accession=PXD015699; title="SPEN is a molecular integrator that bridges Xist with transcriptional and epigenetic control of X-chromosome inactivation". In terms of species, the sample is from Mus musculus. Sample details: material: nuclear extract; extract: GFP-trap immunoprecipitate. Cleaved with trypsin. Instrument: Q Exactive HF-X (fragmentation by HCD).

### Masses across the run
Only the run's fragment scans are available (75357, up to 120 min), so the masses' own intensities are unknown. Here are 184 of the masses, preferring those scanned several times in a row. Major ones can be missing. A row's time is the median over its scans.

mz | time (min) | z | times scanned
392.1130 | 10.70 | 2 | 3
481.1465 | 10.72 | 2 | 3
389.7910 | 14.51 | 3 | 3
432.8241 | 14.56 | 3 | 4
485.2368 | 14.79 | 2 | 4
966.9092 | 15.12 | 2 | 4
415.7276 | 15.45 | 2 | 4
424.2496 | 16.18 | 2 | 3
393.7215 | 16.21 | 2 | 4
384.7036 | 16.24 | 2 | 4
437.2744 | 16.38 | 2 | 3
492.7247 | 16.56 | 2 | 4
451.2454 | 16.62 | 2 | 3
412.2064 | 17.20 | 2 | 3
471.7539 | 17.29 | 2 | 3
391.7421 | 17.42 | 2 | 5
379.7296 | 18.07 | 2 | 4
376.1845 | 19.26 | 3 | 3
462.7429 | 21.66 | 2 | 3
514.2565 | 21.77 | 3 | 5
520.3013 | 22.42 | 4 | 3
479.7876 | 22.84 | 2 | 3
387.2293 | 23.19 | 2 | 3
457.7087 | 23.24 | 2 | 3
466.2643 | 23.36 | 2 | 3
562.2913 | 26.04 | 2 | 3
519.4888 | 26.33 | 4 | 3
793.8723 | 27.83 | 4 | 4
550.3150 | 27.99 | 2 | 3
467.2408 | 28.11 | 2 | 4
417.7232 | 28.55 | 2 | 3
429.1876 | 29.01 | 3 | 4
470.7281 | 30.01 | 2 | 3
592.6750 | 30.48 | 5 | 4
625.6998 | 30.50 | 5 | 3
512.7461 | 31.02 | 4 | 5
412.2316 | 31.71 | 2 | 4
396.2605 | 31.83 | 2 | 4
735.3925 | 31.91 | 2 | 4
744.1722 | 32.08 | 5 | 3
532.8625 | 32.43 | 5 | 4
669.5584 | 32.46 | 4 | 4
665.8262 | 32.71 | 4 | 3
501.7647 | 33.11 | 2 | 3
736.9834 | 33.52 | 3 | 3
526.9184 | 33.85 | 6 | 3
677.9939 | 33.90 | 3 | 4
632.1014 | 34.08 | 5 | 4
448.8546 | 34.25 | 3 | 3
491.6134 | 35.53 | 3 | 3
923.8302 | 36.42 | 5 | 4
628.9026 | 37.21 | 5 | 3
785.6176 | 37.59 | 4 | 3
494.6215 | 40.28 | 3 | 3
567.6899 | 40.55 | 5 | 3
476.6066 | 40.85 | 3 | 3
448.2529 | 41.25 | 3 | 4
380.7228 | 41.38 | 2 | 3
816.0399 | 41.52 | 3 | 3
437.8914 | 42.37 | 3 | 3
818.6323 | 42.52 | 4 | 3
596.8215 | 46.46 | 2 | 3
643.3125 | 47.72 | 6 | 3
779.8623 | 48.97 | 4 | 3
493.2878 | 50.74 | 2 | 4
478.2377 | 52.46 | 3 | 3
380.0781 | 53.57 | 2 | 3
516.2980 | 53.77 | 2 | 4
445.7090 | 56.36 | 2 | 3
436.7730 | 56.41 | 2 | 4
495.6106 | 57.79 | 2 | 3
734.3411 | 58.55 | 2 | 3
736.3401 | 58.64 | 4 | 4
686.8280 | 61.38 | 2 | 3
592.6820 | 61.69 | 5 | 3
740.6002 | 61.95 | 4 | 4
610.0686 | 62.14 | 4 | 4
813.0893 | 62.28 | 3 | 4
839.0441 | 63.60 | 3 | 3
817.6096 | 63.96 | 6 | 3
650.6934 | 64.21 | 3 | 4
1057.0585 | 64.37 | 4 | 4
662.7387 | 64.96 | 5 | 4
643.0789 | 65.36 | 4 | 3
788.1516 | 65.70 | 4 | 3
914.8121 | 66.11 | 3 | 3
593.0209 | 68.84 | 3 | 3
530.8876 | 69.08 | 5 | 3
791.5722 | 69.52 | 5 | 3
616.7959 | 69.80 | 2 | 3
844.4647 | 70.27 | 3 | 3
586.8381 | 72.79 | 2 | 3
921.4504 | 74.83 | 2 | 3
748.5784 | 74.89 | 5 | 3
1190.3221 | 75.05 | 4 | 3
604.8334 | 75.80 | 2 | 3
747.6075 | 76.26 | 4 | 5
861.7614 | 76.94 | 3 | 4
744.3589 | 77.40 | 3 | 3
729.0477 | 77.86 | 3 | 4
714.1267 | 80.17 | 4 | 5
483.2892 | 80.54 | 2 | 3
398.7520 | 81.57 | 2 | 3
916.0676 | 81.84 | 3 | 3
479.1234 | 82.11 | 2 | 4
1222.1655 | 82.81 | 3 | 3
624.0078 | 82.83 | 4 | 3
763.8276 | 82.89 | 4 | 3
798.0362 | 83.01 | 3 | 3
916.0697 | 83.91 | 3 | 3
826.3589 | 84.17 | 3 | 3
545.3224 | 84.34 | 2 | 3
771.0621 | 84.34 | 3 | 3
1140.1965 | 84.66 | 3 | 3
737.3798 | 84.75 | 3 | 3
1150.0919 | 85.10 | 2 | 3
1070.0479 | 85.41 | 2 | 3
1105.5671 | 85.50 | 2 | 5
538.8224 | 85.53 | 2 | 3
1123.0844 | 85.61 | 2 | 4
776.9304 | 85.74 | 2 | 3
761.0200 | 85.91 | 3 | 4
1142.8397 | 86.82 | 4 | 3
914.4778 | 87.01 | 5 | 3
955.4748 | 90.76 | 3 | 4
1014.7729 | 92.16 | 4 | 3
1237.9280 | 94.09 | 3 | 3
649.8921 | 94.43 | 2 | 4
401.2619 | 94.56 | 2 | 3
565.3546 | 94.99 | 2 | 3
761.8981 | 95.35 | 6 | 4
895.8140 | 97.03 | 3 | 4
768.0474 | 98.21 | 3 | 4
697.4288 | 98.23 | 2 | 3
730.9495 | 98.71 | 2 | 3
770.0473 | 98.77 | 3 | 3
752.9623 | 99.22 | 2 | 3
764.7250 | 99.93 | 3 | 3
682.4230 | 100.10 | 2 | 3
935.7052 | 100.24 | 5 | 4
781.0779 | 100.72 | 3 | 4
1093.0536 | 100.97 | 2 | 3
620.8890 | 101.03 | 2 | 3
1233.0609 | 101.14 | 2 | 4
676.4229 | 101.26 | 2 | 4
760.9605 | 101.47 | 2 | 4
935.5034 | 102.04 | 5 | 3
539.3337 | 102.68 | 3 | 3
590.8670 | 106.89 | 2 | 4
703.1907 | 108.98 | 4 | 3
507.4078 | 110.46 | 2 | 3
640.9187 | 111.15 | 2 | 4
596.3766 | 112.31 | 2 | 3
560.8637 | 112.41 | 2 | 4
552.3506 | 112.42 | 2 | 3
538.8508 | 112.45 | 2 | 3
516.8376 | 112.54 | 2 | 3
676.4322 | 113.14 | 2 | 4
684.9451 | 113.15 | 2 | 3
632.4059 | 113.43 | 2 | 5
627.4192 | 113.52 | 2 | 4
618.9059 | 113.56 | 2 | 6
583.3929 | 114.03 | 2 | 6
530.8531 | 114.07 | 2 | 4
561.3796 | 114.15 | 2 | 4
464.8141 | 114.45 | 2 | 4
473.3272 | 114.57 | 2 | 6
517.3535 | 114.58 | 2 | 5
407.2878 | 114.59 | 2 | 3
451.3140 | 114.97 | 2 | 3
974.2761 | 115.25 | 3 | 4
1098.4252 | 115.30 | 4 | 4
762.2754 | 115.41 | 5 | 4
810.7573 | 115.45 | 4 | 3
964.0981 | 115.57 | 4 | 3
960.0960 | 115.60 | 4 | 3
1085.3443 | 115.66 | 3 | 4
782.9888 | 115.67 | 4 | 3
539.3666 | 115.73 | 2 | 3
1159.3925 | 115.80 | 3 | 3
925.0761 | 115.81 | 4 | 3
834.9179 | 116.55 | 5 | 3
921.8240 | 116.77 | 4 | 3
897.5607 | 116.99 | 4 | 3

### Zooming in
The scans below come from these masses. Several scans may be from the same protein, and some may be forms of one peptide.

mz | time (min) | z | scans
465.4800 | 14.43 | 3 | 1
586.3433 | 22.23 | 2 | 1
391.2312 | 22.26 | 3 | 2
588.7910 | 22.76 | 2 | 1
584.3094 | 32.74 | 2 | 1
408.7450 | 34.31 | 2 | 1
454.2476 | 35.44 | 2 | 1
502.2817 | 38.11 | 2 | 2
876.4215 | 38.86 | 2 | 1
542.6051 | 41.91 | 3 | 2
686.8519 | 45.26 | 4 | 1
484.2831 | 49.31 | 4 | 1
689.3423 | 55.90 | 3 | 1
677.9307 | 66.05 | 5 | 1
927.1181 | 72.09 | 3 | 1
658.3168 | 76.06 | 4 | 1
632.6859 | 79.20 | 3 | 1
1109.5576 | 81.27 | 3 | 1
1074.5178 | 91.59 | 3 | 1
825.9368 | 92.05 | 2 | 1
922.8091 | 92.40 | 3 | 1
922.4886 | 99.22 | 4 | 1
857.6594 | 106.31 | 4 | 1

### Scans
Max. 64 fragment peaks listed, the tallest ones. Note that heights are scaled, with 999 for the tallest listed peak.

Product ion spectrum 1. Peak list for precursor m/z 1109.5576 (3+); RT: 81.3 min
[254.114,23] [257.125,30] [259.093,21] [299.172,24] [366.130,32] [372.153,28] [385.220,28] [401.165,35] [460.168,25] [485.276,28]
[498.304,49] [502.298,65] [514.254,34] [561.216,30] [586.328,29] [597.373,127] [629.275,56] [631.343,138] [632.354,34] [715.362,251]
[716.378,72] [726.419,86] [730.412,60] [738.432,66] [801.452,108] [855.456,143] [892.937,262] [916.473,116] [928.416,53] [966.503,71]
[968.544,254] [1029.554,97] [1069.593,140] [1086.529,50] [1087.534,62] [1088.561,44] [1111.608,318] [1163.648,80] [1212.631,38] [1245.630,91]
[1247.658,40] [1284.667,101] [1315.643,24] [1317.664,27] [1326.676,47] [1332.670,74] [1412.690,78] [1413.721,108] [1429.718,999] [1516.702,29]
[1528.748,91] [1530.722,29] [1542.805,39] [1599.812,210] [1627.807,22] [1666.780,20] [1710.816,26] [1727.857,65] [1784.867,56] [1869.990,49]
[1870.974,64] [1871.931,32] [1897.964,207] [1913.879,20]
Peak assignments: 502.30 -> y4; 631.34 -> y5 +E; 730.41 -> y6 +V; 801.45 -> y7 +A; 916.47 -> y8 +D; 1029.55 -> y9 +L; 1245.63 -> y11 +SE; 1332.67 -> y12 +S; 1429.72 -> y13 +P; 715.36 -> y13++; 1542.81 -> y14 +L; 385.22 -> b3 +REV; 498.30 -> b4 +L; 597.37 -> b5 +V; 726.42 -> b6 +E; 855.46 -> b7 +E; 968.54 -> b8 +I; 1069.59 -> b9 +T; 1284.67 -> b11 +SQ; 1413.72 -> b12 +E; 1528.75 -> b13 +D; 1727.86 -> b15 +AQ; 1784.87 -> b16 +G; 892.94 -> b16++; 1897.96 -> b17 +L; 485.28 -> y4-NH3; 1315.64 -> y12-NH3; 1412.69 -> y13-NH3; 1710.82 -> b15-NH3; 257.13 -> internal AQG; 259.09 -> internal EE; 299.17 -> internal QGL; 372.15 -> internal ENQ; 401.17 -> internal PSSE; 460.17 -> internal SQED; 514.25 -> internal PSSEL; 629.28 -> internal PSSELD
Putative peptide: REVLVEEITSQEDAQGLPSSELDAVENQLK
Certainty: almost certain
From: Zinc finger protein 24 (Znf24, Q91VN1)

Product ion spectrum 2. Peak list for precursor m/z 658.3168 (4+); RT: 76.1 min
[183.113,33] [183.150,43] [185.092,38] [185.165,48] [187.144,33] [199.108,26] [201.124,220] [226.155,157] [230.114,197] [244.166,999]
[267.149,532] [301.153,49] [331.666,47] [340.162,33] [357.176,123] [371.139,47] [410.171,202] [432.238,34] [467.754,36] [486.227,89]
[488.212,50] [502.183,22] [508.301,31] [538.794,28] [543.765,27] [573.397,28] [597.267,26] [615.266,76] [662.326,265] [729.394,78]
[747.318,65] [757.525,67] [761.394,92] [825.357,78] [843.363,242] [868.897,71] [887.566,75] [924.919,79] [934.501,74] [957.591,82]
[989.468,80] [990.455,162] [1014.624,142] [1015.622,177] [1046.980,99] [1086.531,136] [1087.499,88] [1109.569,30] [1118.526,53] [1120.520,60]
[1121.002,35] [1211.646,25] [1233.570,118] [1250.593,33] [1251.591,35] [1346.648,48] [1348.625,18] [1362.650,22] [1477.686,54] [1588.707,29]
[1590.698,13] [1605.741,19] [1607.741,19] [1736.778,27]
Peak assignments: 244.17 -> y2 +PK; 729.39 -> y7; 989.47 -> y9 +ME; 1086.53 -> y10 +P; 543.77 -> y10++; 1233.57 -> y11 +F; 990.46 -> y17++; 410.17 -> b3 +FFD; 226.16 -> y2-H2O; 486.23 -> y9-H2O++; 267.15 -> a2; 357.18 -> internal DLQ
Putative peptide: FFDLQMQMLDKFPMEGGQKDPK
Certainty: highly likely
From: SH3 and PX domain-containing protein 2B (Sh3pxd2b, A2AAY5)
Likely co-fragmented peptide: TGAAGAEALSLLLK/2 at m/z 657.89, with 230.11 -> b3; 301.15 -> b4; 573.40 -> y5; 957.59 -> y9; 1014.62 -> y10

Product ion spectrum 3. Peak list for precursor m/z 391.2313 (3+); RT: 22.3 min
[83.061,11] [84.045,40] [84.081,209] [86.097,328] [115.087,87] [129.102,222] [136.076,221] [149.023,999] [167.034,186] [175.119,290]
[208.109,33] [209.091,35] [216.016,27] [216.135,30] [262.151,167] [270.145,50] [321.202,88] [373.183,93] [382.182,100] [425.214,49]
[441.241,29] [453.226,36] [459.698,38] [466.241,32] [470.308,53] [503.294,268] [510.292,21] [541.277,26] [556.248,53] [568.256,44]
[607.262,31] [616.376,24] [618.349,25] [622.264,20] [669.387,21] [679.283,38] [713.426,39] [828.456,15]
Peak assignments: 175.12 -> y1 +R; 503.29 -> y4 +LSQ; 616.38 -> y5 +L; 713.43 -> y6 +P; 828.46 -> y7 +D; 216.14 -> b2 +KS; 669.39 -> b6; 373.18 -> y3-NH3; 441.24 -> b4-H2O; 270.15 -> b5-NH3++; 84.05 -> Imm-Q-NH3; 84.08 -> Imm-K-NH3; 86.10 -> Imm-L/I
Putative peptide: KSKDPLLSQR
Certainty: almost certain
From: Nucleolar protein 12 (Nol12, Q8BG17)

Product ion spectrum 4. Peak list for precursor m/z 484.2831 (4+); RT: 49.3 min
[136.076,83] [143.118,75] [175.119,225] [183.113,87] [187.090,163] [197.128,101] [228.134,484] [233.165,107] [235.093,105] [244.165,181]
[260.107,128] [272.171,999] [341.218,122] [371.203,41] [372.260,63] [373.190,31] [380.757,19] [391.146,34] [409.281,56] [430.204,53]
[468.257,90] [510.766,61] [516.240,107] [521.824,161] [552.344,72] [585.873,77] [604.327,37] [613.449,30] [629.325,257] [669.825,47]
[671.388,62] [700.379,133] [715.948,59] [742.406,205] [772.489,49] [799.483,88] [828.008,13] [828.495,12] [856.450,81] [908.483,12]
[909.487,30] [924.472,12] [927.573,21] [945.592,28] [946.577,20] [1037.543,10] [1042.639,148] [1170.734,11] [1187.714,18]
Peak assignments: 244.17 -> y2 +PK; 372.26 -> y3 +K; 380.76 -> y6++ +FIK; 945.59 -> y9 +GGA; 1042.64 -> y10 +P; 521.82 -> y10++; 1170.73 -> y11 +K; 585.87 -> y11++; 715.95 -> y13++ +FI; 772.49 -> y14++ +I; 391.15 -> b3 +MMQ; 828.01 -> y15-NH3++; 235.09 -> a2
Putative peptide: MMQIFIKPGGAFIKKPK
Certainty: almost certain
From: DBIRD complex subunit ZNF326 (Znf326, O88291)
Likely co-fragmented peptide: LNILEDPR/2 at m/z 485.27, with 175.12 -> y1; 228.13 -> b2; 272.17 -> y2; 341.22 -> b3; 516.24 -> y4; 629.33 -> y5; 742.41 -> y6; 856.45 -> y7

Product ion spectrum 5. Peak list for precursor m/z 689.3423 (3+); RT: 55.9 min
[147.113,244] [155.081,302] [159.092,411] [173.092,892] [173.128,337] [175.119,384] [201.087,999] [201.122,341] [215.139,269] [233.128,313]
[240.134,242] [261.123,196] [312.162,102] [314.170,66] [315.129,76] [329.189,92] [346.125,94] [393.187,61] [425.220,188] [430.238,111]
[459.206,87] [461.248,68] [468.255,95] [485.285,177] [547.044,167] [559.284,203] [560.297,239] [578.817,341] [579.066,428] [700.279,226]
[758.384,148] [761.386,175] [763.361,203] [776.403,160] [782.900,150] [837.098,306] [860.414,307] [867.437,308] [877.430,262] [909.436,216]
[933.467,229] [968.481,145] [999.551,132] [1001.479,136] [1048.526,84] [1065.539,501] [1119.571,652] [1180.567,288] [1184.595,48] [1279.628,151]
Peak assignments: 147.11 -> y1 +K; 425.22 -> y3 +FM; 867.44 -> y7; 968.48 -> y8 +T; 1065.54 -> y9 +P; 1180.57 -> y10 +D; 1279.63 -> y11 +V; 933.47 -> y16++; 201.09 -> b2 +AE; 314.17 -> b3 +L; 1001.48 -> b9; 261.12 -> y2-NH3; 173.09 -> a2; 346.13 -> internal SEE; 459.21 -> internal ELSE
Putative peptide: AELSEEKVDPTSQNLFMK
Certainty: almost certain
From: SH3 and PX domain-containing protein 2B (Sh3pxd2b, A2AAY5)

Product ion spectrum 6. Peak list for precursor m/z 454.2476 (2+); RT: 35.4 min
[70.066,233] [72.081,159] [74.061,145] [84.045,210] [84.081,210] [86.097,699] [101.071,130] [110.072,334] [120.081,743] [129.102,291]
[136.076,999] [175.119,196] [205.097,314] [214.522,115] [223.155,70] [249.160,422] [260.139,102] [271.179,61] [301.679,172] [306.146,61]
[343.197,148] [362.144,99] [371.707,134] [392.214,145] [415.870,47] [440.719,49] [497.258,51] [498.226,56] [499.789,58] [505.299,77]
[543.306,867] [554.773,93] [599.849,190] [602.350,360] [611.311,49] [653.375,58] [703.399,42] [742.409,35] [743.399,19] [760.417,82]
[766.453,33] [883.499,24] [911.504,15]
Peak assignments: 392.21 -> y4; 505.30 -> y5 +L; 602.35 -> y6 +P; 301.68 -> y6++; 703.40 -> y7 +T; 760.42 -> y8 +G; 205.10 -> b2 +FG; 306.15 -> b3 +T; 129.10 -> y1-H2O; 343.20 -> y7-H2O++; 742.41 -> y8-H2O; 743.40 -> y8-NH3; 371.71 -> y8-H2O++; 70.07 -> Imm-P; 74.06 -> Imm-T; 84.08 -> Imm-K-NH3; 86.10 -> Imm-L/I; 120.08 -> Imm-F
Putative peptide: FGTPLSASK
Certainty: almost certain
From: Disks large-associated protein 5 (Dlgap5, Q8K4R9)

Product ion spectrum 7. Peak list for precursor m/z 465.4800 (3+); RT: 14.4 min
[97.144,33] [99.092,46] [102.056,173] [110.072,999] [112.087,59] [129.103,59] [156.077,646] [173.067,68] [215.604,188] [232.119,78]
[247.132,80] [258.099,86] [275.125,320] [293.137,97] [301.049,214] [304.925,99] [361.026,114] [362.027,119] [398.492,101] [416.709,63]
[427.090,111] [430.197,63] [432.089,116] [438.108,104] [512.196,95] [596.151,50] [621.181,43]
Peak assignments: nothing assigned
Putative peptide: no reliable match

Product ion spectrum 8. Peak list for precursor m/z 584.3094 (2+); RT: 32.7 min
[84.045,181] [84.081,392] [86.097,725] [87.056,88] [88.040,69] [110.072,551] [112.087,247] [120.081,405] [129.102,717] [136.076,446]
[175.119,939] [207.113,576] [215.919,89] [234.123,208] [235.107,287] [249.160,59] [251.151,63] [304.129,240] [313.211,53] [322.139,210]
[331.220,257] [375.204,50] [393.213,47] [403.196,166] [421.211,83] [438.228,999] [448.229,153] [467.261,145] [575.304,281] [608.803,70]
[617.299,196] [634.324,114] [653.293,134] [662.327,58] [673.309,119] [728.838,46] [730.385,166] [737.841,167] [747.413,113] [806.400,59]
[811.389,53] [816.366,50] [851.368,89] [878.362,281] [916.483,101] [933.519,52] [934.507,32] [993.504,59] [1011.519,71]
Peak assignments: 175.12 -> y1 +R; 331.22 -> y2 +R; 634.32 -> y5 +SSE; 747.41 -> y6 +L; 933.52 -> y8 +SV; 467.26 -> y8++; 235.11 -> b2 +SF; 322.14 -> b3 +S; 421.21 -> b4 +V; 993.50 -> b9; 313.21 -> y2-H2O; 617.30 -> y5-NH3; 730.39 -> y6-NH3; 916.48 -> y8-NH3; 304.13 -> b3-H2O; 403.20 -> b4-H2O; 207.11 -> a2; 393.21 -> a4; 575.30 -> precursor-H2O++; 84.05 -> Imm-E-H2O; 86.10 -> Imm-L/I; 112.09 -> Imm-R-NH3; 120.08 -> Imm-F
Putative peptide: SFSVLSSERR
Certainty: almost certain
From: Disks large-associated protein 5 (Dlgap5, Q8K4R9)

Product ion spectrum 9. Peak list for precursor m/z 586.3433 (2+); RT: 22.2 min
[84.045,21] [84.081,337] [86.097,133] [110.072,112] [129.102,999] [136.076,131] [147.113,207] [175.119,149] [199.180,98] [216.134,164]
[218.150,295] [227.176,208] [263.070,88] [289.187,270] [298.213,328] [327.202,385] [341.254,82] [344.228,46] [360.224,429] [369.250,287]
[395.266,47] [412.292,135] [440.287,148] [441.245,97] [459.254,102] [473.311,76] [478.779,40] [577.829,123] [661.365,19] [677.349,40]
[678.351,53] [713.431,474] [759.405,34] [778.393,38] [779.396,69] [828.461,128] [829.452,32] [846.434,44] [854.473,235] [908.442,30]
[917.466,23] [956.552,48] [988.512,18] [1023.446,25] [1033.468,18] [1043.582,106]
The same neutral mass as scan 3, in a different charge state and at about the same time. The peaks in common include scan 3's b2, y1, y6 and y7.
Peak assignments: 175.12 -> y1 +R; 713.43 -> y6; 828.46 -> y7 +D; 956.55 -> y8 +K; 478.78 -> y8++; 1043.58 -> y9 +S; 216.13 -> b2 +KS; 344.23 -> b3 +K; 459.25 -> b4 +D; 327.20 -> b3-NH3; 441.25 -> b4-H2O; 577.83 -> precursor-NH3++; 84.05 -> Imm-Q-NH3; 84.08 -> Imm-K-NH3; 86.10 -> Imm-L/I
Putative peptide: KSKDPLLSQR
Certainty: almost certain
From: Nucleolar protein 12 (Nol12, Q8BG17)

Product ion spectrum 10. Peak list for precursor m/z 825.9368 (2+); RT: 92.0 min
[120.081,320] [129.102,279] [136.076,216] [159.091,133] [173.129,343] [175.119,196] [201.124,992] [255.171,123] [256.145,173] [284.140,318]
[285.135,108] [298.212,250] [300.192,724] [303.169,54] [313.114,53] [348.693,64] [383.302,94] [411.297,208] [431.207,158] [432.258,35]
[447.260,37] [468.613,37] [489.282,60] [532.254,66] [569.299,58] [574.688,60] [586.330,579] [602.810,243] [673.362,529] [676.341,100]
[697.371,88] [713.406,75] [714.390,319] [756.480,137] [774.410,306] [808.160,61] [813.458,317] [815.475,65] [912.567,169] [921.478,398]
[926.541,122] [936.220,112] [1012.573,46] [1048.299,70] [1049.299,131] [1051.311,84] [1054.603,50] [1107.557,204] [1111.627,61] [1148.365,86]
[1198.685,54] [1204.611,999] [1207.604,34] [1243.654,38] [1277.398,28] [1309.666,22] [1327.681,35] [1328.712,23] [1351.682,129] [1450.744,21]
Peak assignments: 175.12 -> y1 +R; 432.26 -> y4 +SGL; 673.36 -> y7 +PGS; 774.41 -> y8 +T; 921.48 -> y9 +F; 1107.56 -> y10 +W; 1204.61 -> y11 +P; 602.81 -> y11++; 1351.68 -> y12 +F; 676.34 -> y12++; 1450.74 -> y13 +V; 201.12 -> b2 +SL; 300.19 -> b3 +V; 447.26 -> b4 +F; 173.13 -> a2; 256.15 -> internal PW-CO; 284.14 -> internal PW; 431.21 -> internal FPW; 532.25 -> internal PWFT; 120.08 -> Imm-F; 159.09 -> Imm-W
Putative peptide: SLVFPWFTPGSSGLR
Certainty: almost certain
From: Twinkle mtDNA helicase (Twnk, Q8CIW5)

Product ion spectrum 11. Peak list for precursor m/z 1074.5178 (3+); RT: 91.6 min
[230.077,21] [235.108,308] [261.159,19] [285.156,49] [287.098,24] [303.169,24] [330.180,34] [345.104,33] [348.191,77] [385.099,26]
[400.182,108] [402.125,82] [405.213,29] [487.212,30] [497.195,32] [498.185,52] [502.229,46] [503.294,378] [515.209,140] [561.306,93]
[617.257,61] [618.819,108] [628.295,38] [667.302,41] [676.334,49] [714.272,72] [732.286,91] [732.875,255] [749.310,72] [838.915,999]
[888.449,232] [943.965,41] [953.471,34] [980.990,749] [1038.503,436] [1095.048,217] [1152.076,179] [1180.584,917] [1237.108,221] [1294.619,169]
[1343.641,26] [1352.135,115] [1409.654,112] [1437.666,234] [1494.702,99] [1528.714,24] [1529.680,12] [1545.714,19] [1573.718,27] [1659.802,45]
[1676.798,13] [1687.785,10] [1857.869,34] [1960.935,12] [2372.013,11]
Peak assignments: 503.29 -> y5; 561.31 -> y10++; 618.82 -> y11++ +D; 676.33 -> y12++ +D; 732.88 -> y13++ +L; 838.92 -> y15++ +PD; 888.45 -> y16++ +V; 980.99 -> y18++ +GQ; 1038.50 -> y19++ +D; 1095.05 -> y20++ +L; 1152.08 -> y21++ +N; 1180.58 -> y22++ +G; 1237.11 -> y23++ +I; 1352.14 -> y25++ +DD; 1437.67 -> y27++ +GN; 235.11 -> b2 +SF; 348.19 -> b3 +L; 405.21 -> b4 +G; 749.31 -> b7 +NDD; 1545.71 -> b15; 1659.80 -> y15-NH3; 943.97 -> y17-NH3++; 1343.64 -> y25-NH3++; 330.18 -> b3-H2O; 502.23 -> b5-NH3; 617.26 -> b6-NH3; 732.29 -> b7-NH3; 230.08 -> internal ND; 261.16 -> internal FL; 285.16 -> internal LGN; 287.10 -> internal GND; 345.10 -> internal NDD; 400.18 -> internal LGND; 402.13 -> internal GNDD
Putative peptide: SFLGNDDIGNLDGQVPDLDDLARYDTGAVR
Certainty: more likely than not

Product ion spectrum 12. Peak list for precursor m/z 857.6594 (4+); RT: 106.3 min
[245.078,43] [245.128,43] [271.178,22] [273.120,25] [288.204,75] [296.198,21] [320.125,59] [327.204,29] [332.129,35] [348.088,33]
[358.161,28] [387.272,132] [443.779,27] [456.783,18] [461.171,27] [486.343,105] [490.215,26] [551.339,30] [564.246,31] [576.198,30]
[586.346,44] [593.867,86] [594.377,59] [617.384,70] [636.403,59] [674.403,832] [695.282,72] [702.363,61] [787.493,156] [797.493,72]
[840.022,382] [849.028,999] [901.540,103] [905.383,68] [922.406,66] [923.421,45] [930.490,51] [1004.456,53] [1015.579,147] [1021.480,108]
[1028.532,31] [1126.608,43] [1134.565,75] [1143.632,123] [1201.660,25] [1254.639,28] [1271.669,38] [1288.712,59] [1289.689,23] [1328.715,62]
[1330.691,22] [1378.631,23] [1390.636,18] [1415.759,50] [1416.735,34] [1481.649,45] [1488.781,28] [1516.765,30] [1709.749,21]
Peak assignments: 288.20 -> y2 +IR; 387.27 -> y3 +V; 486.34 -> y4 +V; 617.38 -> y5 +M; 674.40 -> y6 +G; 787.49 -> y7 +I; 901.54 -> y8 +N; 1015.58 -> y9 +N; 1143.63 -> y10 +Q; 1271.67 -> y11 +Q; 1328.72 -> y12 +G; 1415.76 -> y13 +S; 1516.77 -> y14 +T; 320.13 -> b3 +GFD; 564.25 -> b5 +PF; 695.28 -> b6 +M; 922.41 -> b8 +NL; 1021.48 -> b9 +V; 1134.57 -> b10 +I; 1378.63 -> b12 +DE; 1481.65 -> b13 +C; 1709.75 -> b15 +VE; 271.18 -> y2-NH3; 1126.61 -> y10-NH3; 1254.64 -> y11-NH3; 905.38 -> b8-NH3; 1004.46 -> b9-NH3; 245.08 -> internal DE; 245.13 -> internal PF; 273.12 -> internal SGQ; 327.20 -> internal NLV; 332.13 -> internal ECV; 348.09 -> internal DEC; 358.16 -> internal IDE; 461.17 -> internal IDEC; 490.22 -> internal PFMN; 702.36 -> internal PFMNLV
Putative peptide: GFDPFMNLVIDECVEMATSGQQNNIGMVVIR
Certainty: almost certain
From: Small nuclear ribonucleoprotein G (Snrpg, P62309)

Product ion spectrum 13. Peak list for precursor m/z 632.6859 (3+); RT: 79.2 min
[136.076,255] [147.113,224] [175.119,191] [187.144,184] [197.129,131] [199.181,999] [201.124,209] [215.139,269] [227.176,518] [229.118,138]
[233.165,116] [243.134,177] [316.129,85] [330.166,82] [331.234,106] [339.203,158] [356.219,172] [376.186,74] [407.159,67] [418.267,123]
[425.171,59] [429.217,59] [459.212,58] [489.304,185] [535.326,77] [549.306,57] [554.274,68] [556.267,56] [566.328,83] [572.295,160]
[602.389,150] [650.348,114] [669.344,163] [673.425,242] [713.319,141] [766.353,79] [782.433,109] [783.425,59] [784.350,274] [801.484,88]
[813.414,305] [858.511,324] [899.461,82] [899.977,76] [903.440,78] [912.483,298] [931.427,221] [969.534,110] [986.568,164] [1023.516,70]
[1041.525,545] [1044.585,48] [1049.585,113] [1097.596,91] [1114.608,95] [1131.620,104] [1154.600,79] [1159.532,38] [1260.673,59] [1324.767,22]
Peak assignments: 147.11 -> y1 +K; 331.23 -> y3 +AL; 418.27 -> y4 +S; 489.30 -> y5 +A; 602.39 -> y6 +L; 673.43 -> y7 +A; 801.48 -> y8 +Q; 858.51 -> y9 +G; 986.57 -> y10 +Q; 1324.77 -> y13 +PLQ; 227.18 -> b2 +IL; 356.22 -> b3 +E; 572.30 -> b5 +TD; 669.34 -> b6 +P; 782.43 -> b7 +L; 201.12 -> y4-NH3++; 969.53 -> y10-NH3; 1097.60 -> y11-NH3; 549.31 -> y11-NH3++; 199.18 -> a2; 215.14 -> internal LE-CO; 243.13 -> internal LE; 339.20 -> internal PLQ; 459.21 -> internal LETD
Putative peptide: ILETDPLQQGQALASALK
Certainty: almost certain
From: Guanine nucleotide-binding protein-like 3-like protein (Gnl3l, Q6PGG6)

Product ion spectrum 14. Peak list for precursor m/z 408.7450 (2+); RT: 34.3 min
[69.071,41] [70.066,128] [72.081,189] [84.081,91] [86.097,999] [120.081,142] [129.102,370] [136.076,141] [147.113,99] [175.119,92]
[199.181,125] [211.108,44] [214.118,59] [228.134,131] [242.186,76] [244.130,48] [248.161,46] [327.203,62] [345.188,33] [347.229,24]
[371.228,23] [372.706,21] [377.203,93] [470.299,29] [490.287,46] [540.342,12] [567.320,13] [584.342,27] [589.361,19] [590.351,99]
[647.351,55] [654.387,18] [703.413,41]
Peak assignments: 147.11 -> y1 +K; 377.20 -> y3 +TE; 490.29 -> y4 +L; 589.36 -> y5 +V; 228.13 -> b2 +IN; 327.20 -> b3 +V; 129.10 -> y1-H2O; 211.11 -> b2-NH3; 214.12 -> internal NV; 72.08 -> Imm-V; 84.08 -> Imm-K-NH3; 86.10 -> Imm-L/I
Putative peptide: INVLTEK
Certainty: more likely than not
Not ruled out: LNVLTEK - less likely; INVLKET - less likely
From: Ubiquitin carboxyl-terminal hydrolase BAP1 (Bap1, Q99PU7) (or a close relative)
Likely co-fragmented peptide: ILSGVVTK/2 at m/z 408.76, with 248.16 -> y2; 347.23 -> y3; 371.23 -> b4; 470.30 -> b5; 590.35 -> y6

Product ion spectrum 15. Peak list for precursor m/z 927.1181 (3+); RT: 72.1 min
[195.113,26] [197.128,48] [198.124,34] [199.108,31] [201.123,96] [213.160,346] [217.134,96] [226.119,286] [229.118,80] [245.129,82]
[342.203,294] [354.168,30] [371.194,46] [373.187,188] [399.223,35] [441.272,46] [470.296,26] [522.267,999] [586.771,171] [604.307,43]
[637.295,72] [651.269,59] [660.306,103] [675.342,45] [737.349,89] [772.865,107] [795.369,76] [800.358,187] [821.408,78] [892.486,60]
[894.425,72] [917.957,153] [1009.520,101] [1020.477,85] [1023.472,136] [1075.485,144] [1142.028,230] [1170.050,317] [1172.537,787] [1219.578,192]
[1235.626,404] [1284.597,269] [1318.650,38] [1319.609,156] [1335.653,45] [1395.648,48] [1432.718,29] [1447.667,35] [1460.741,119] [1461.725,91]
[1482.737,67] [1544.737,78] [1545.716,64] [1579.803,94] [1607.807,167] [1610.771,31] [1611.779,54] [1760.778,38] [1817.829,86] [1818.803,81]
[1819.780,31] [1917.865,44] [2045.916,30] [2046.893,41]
Peak assignments: 522.27 -> y4; 637.30 -> y5 +D; 800.36 -> y6 +Y; 1075.49 -> y8 +FQ; 1172.54 -> y9 +P; 586.77 -> y9++; 1319.61 -> y10 +F; 660.31 -> y10++; 1447.67 -> y11 +Q; 772.87 -> y12++ +P; 1170.05 -> y19++; 1219.58 -> y20++ +V; 213.16 -> b2 +LV; 342.20 -> b3 +E; 441.27 -> b4 +V; 1235.63 -> b11; 1460.74 -> b13 +PQ; 1607.81 -> b14 +F; 917.96 -> b16-NH3++; 1579.80 -> a14; 198.12 -> internal PQ-CO; 201.12 -> internal VE-CO; 217.13 -> internal FP-CO; 226.12 -> internal PQ; 229.12 -> internal VE; 245.13 -> internal FP; 373.19 -> internal PQF
Putative peptide: LVEVGPEREPEPQFPFQYDPSYR
Certainty: almost certain
From: G-protein coupled receptor-associated sorting protein 1 (Gprasp1, Q5U4C1)

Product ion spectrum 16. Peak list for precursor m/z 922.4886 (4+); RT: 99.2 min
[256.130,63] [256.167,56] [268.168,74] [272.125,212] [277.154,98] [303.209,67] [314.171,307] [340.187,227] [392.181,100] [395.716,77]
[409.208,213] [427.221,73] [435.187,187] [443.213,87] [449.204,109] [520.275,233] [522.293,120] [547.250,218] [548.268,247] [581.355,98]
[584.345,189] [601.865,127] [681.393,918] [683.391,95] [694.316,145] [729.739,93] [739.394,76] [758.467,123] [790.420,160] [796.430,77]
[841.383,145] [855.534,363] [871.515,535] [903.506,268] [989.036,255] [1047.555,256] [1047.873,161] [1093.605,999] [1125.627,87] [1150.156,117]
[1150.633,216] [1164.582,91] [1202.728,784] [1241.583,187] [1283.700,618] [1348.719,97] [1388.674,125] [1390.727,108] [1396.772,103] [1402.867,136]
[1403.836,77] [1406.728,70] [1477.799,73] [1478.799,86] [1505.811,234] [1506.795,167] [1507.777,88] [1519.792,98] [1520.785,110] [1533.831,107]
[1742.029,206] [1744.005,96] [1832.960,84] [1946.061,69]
Peak assignments: 584.35 -> y5; 681.39 -> y6 +P; 1283.70 -> y12; 1396.77 -> y13 +L; 1533.83 -> y14 +H; 1093.61 -> y22++; 1150.16 -> y23++ +L; 277.15 -> b2 +YL; 392.18 -> b3 +D; 449.20 -> b4 +G; 548.27 -> b5 +V; 1241.58 -> b11; 1388.67 -> b12 +F; 520.28 -> a5; 256.13 -> internal PAS; 268.17 -> internal PLG; 272.13 -> internal DGV; 547.25 -> internal PSSFQ; 694.32 -> internal PSSFQF
Putative peptide: YLDGVPSSFQFFLPLGSGGALHLPASSFLPPPKDK
Certainty: highly likely
From: Zinc finger protein GLIS2 (Glis2, Q8VDL9)

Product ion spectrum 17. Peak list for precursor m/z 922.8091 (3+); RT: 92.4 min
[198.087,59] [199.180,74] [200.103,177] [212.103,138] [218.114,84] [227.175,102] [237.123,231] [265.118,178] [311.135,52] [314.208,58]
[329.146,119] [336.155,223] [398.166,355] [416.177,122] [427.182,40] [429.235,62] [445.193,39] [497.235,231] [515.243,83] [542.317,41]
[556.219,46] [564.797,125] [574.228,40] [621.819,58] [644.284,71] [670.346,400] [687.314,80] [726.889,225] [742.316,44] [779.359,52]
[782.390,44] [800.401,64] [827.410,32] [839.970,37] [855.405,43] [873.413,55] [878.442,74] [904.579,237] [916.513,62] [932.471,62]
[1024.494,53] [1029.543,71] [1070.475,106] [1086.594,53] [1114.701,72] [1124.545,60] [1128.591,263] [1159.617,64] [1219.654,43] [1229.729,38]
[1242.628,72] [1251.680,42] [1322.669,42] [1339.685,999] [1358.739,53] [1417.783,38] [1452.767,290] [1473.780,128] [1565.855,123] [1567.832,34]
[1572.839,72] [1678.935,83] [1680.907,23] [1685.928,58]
Peak assignments: 916.51 -> y7; 1128.59 -> y9 +PD; 564.80 -> y9++; 1242.63 -> y10 +N; 621.82 -> y10++; 1339.69 -> y11 +P; 670.35 -> y11++; 1452.77 -> y12 +I; 726.89 -> y12++; 1565.86 -> y13 +I; 1678.94 -> y14 +L; 839.97 -> y14++; 329.15 -> b3 +[Acetyl]-SAQ; 416.18 -> b4 +S; 515.24 -> b5 +V; 644.28 -> b6 +E; 1322.67 -> y11-NH3; 311.14 -> b3-H2O; 398.17 -> b4-H2O; 497.24 -> b5-H2O; 199.18 -> internal IL-CO; 200.10 -> internal AQ; 212.10 -> internal PN; 227.18 -> internal IL; 314.21 -> internal SIL; 429.24 -> internal DSIL; 445.19 -> internal SVEE
Putative peptide: [Acetyl]-SAQSVEEDSILIIPNPDEEEKILR
Certainty: highly likely
From: Zinc finger protein 24 (Znf24, Q91VN1)
Likely co-fragmented peptide: TYALFIGDTVLVDEDGPATILTSVKK/3 at m/z 922.84, with 265.12 -> b2; 336.16 -> b3; 1473.78 -> y14; 1572.84 -> y15; 1685.93 -> y16

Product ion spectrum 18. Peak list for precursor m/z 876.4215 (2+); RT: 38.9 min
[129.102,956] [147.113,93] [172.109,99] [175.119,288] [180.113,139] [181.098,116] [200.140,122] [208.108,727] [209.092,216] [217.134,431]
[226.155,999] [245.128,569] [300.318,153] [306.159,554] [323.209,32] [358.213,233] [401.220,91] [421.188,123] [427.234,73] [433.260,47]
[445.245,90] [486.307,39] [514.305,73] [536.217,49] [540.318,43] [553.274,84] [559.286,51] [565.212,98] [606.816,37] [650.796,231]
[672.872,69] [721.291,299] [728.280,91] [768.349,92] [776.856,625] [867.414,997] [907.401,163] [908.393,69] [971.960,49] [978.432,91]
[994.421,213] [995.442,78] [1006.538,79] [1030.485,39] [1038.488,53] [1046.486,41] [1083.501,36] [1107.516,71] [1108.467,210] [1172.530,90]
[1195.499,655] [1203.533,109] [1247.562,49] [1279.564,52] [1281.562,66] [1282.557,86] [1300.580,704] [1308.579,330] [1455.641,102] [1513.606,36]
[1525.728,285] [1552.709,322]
Peak assignments: 175.12 -> y1 +R; 306.16 -> y2 +M; 421.19 -> y3 +D; 536.22 -> y4 +D; 721.29 -> y6 +GQ; 907.40 -> y8 +SV; 994.42 -> y9 +S; 1108.47 -> y10 +N; 1195.50 -> y11 +S; 1308.58 -> y12 +L; 1455.64 -> y13 +F; 1552.71 -> y14 +P; 776.86 -> y14++; 200.14 -> b2 +AK; 768.35 -> y14-NH3++; 427.23 -> b4-NH3; 540.32 -> b5-NH3; 867.41 -> precursor-H2O++; 217.13 -> internal PF-CO; 226.16 -> internal KP; 245.13 -> internal PF; 358.21 -> internal PFL; 445.25 -> internal PFLS; 486.31 -> internal KPFL; 559.29 -> internal PFLSN
Putative peptide: AKPFLSNSSVGQDDMR
Certainty: almost certain
From: SH3 and PX domain-containing protein 2B (Sh3pxd2b, A2AAY5)

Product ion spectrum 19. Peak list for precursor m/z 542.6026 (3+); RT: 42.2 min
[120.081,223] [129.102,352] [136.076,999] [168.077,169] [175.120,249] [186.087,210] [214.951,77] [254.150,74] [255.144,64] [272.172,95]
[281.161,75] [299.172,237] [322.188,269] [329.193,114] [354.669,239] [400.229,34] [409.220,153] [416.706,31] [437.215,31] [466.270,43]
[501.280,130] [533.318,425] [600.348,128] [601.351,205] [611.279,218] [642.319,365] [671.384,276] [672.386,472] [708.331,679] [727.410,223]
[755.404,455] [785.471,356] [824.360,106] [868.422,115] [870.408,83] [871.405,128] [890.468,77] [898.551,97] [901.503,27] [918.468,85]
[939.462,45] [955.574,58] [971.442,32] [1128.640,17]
Peak assignments: 175.12 -> y1 +R; 322.19 -> y2 +F; 409.22 -> y3 +S; 611.28 -> y5 +SD; 708.33 -> y6 +P; 354.67 -> y6++; 642.32 -> b6; 755.40 -> b7 +I; 918.47 -> b8 +Y; 727.41 -> a7; 890.47 -> a8; 120.08 -> Imm-F; 136.08 -> Imm-Y
Putative peptide: ERPTSAIYPSDSFR
Certainty: almost certain
From: Rho guanine nucleotide exchange factor 2 (Arhgef2, Q60875)
Likely co-fragmented peptide: QGIIAVTQPR/2 at m/z 541.82, with 186.09 -> b2; 272.17 -> y2; 299.17 -> b3; 400.23 -> y3; 501.28 -> y4; 600.35 -> y5; 671.38 -> y6

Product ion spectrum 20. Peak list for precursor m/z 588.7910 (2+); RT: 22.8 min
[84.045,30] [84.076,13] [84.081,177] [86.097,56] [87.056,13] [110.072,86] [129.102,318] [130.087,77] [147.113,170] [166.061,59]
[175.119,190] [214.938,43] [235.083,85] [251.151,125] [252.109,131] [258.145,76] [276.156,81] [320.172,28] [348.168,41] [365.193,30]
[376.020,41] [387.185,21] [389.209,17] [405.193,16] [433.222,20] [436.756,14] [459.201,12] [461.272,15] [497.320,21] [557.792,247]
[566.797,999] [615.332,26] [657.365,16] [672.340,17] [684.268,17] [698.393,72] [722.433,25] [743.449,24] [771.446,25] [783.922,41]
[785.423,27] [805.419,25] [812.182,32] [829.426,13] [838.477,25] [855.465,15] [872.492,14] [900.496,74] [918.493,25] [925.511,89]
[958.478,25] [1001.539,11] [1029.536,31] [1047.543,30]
Peak assignments: 147.11 -> y1 +K; 276.16 -> y2 +E; 405.19 -> y3 +E; 918.49 -> y8; 1047.54 -> y9 +E; 387.19 -> b3 +EEK; 129.10 -> y1-H2O; 130.09 -> y1-NH3; 258.15 -> y2-H2O; 900.50 -> y8-H2O; 1029.54 -> y9-H2O; 84.05 -> Imm-E-H2O; 84.08 -> Imm-K-NH3
Putative peptide: EEKAGKEEEK
Certainty: highly likely
From: Remodeling and spacing factor 1 (Rsf1, E9PWW9)

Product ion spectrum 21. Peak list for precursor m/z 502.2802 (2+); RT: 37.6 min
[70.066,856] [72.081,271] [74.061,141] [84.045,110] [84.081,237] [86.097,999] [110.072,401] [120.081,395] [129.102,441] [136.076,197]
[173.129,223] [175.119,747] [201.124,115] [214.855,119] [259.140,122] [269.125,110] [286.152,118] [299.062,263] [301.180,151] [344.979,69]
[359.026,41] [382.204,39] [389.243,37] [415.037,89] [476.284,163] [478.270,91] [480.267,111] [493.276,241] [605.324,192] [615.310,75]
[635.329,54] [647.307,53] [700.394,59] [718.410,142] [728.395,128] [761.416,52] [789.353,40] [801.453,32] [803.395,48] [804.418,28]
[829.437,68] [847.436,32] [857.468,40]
Peak assignments: 175.12 -> y1 +R; 476.28 -> y4 +SLT; 605.32 -> y5 +E; 718.41 -> y6 +I; 286.15 -> b2 +[Acetyl]-SR; 615.31 -> b5 +IES; 728.40 -> b6 +L; 829.44 -> b7 +T; 259.14 -> y2-NH3; 700.39 -> y6-H2O; 269.13 -> b2-NH3; 382.20 -> b3-NH3; 493.28 -> precursor-H2O++; 173.13 -> internal SL-CO; 201.12 -> internal SL; 74.06 -> Imm-T; 84.05 -> Imm-E-H2O; 86.10 -> Imm-L/I
Putative peptide: [Acetyl]-SRIESLTR
Certainty: almost certain
From: Rho guanine nucleotide exchange factor 2 (Arhgef2, Q60875)

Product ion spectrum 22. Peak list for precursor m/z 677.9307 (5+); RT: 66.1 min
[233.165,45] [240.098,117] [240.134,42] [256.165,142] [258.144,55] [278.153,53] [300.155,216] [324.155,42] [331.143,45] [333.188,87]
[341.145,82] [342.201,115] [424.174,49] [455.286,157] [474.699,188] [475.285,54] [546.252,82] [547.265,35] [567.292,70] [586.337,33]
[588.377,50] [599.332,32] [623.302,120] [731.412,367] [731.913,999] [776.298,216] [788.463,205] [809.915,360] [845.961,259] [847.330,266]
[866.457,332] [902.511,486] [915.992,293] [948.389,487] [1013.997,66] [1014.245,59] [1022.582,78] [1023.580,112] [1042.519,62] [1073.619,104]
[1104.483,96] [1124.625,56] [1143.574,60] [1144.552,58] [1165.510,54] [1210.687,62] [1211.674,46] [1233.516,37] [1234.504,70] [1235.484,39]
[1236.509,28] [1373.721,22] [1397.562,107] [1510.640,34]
Peak assignments: 278.15 -> y2 +MK; 546.25 -> y4 +HM; 331.14 -> y5++ +D; 776.30 -> y6 +D; 847.33 -> y7 +A; 424.17 -> y7++; 948.39 -> y8 +T; 474.70 -> y8++; 1104.48 -> y10 +GV; 1233.52 -> y11 +E; 240.10 -> b2-NH3; 341.15 -> b3-NH3; 567.29 -> b5-H2O; 1165.51 -> b10-NH3; 240.13 -> internal GVT-H2O; 258.14 -> internal GVT
Putative peptide: QQTLNHPEAYKIIEKDIMEGVTADDHMMK
Certainty: highly likely
From: DBIRD complex subunit ZNF326 (Znf326, O88291)

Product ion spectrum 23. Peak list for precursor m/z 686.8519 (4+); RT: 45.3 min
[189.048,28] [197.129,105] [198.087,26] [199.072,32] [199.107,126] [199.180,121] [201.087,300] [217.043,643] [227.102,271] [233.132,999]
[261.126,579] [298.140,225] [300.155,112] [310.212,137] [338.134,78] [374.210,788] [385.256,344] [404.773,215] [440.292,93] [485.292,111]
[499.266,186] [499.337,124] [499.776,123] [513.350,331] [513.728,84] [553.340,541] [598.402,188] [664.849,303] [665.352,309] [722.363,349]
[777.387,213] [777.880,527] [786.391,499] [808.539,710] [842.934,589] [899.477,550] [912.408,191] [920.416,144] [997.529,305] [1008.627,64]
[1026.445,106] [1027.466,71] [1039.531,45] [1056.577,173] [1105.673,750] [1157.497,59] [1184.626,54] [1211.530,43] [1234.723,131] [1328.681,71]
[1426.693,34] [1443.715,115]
Peak assignments: 499.34 -> y4; 598.40 -> y5 +V; 808.54 -> y7 +PL; 404.77 -> y7++; 440.29 -> y8++ +A; 1008.63 -> y9 +E; 1105.67 -> y10 +P; 553.34 -> y10++; 1234.72 -> y11 +E; 201.09 -> b2 +AE; 1026.45 -> b10; 513.73 -> b10++; 1211.53 -> b12 +NA; 1328.68 -> y25-NH3++; 298.14 -> internal PEA; 300.16 -> internal AEV; 310.21 -> internal PLV
Putative peptide: AENKPGDENANAAEVEPEAPLVVRPK
Certainty: highly likely
From: G-protein coupled receptor-associated sorting protein 1 (Gprasp1, Q5U4C1)
Likely co-fragmented peptide: M[Oxidation]ILIQDGSQNTNVDKPLR/3 at m/z 686.69, with 261.13 -> b2; 374.21 -> b3; 385.26 -> y3; 513.35 -> y4; 1056.58 -> y9; 1443.72 -> y13

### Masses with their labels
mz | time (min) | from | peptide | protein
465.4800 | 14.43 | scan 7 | unlabelled | -
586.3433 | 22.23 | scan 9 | KSKDPLLSQR | Nol12
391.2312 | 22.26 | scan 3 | KSKDPLLSQR | Nol12
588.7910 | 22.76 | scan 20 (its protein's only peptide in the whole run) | EEKAGKEEEK | Rsf1 (rests on one peptide)
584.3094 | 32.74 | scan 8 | SFSVLSSERR | Dlgap5
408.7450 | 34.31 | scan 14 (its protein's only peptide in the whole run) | INVLTEK (I or L uncertain) | Bap1 (or a close relative) (rests on one peptide)
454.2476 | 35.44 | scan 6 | FGTPLSASK | Dlgap5
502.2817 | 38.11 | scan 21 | [Acetyl]-SRIESLTR | Arhgef2
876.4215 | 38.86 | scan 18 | AKPFLSNSSVGQDDMR | Sh3pxd2b
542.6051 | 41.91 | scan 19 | ERPTSAIYPSDSFR | Arhgef2
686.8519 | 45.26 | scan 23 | AENKPGDENANAAEVEPEAPLVVRPK | Gprasp1
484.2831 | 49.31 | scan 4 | MMQIFIKPGGAFIKKPK | Znf326
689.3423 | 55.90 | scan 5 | AELSEEKVDPTSQNLFMK | Sh3pxd2b
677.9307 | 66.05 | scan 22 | QQTLNHPEAYKIIEKDIMEGVTADDHMMK | Znf326
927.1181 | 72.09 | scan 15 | LVEVGPEREPEPQFPFQYDPSYR | Gprasp1
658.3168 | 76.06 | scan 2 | FFDLQMQMLDKFPMEGGQKDPK | Sh3pxd2b
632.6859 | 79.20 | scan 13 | ILETDPLQQGQALASALK | Gnl3l
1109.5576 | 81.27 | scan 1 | REVLVEEITSQEDAQGLPSSELDAVENQLK | Znf24
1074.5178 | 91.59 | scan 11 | SFLGNDDIGNLDGQVPDLDDLARYDTGAVR (uncertain) | -
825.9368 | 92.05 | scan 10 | SLVFPWFTPGSSGLR | Twnk
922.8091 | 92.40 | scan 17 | [Acetyl]-SAQSVEEDSILIIPNPDEEEKILR | Znf24
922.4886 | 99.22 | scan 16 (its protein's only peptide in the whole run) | YLDGVPSSFQFFLPLGSGGALHLPASSFLPPPKDK | Glis2 (rests on one peptide)
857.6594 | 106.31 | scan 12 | GFDPFMNLVIDECVEMATSGQQNNIGMVVIR | Snrpg

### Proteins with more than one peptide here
- Scans 1 and 17: 2 peptides of Zinc finger protein 24 (Znf24, Q91VN1). These scans cover residues 2-25 and 148-177 of its 368 residues.
- Scans 2, 5 and 18: 3 peptides of SH3 and PX domain-containing protein 2B (Sh3pxd2b, A2AAY5). These scans cover residues 48-69, 617-634 and 803-818 of its 908 residues.
- Scans 4 and 22: 2 peptides of DBIRD complex subunit ZNF326 (Znf326, O88291). These scans cover residues 241-257 and 373-401 of its 580 residues.
- Scans 6 and 8: 2 peptides of Disks large-associated protein 5 (Dlgap5, Q8K4R9). These scans cover residues 602-611 and 615-623 of its 808 residues.
- Scans 15 and 23: 2 peptides of G-protein coupled receptor-associated sorting protein 1 (Gprasp1, Q5U4C1). These scans cover residues 14-39 and 1048-1070 of its 1347 residues.
- Scans 19 and 21: 2 peptides of Rho guanine nucleotide exchange factor 2 (Arhgef2, Q60875). These scans cover residues 2-9 and 118-131 of its 985 residues.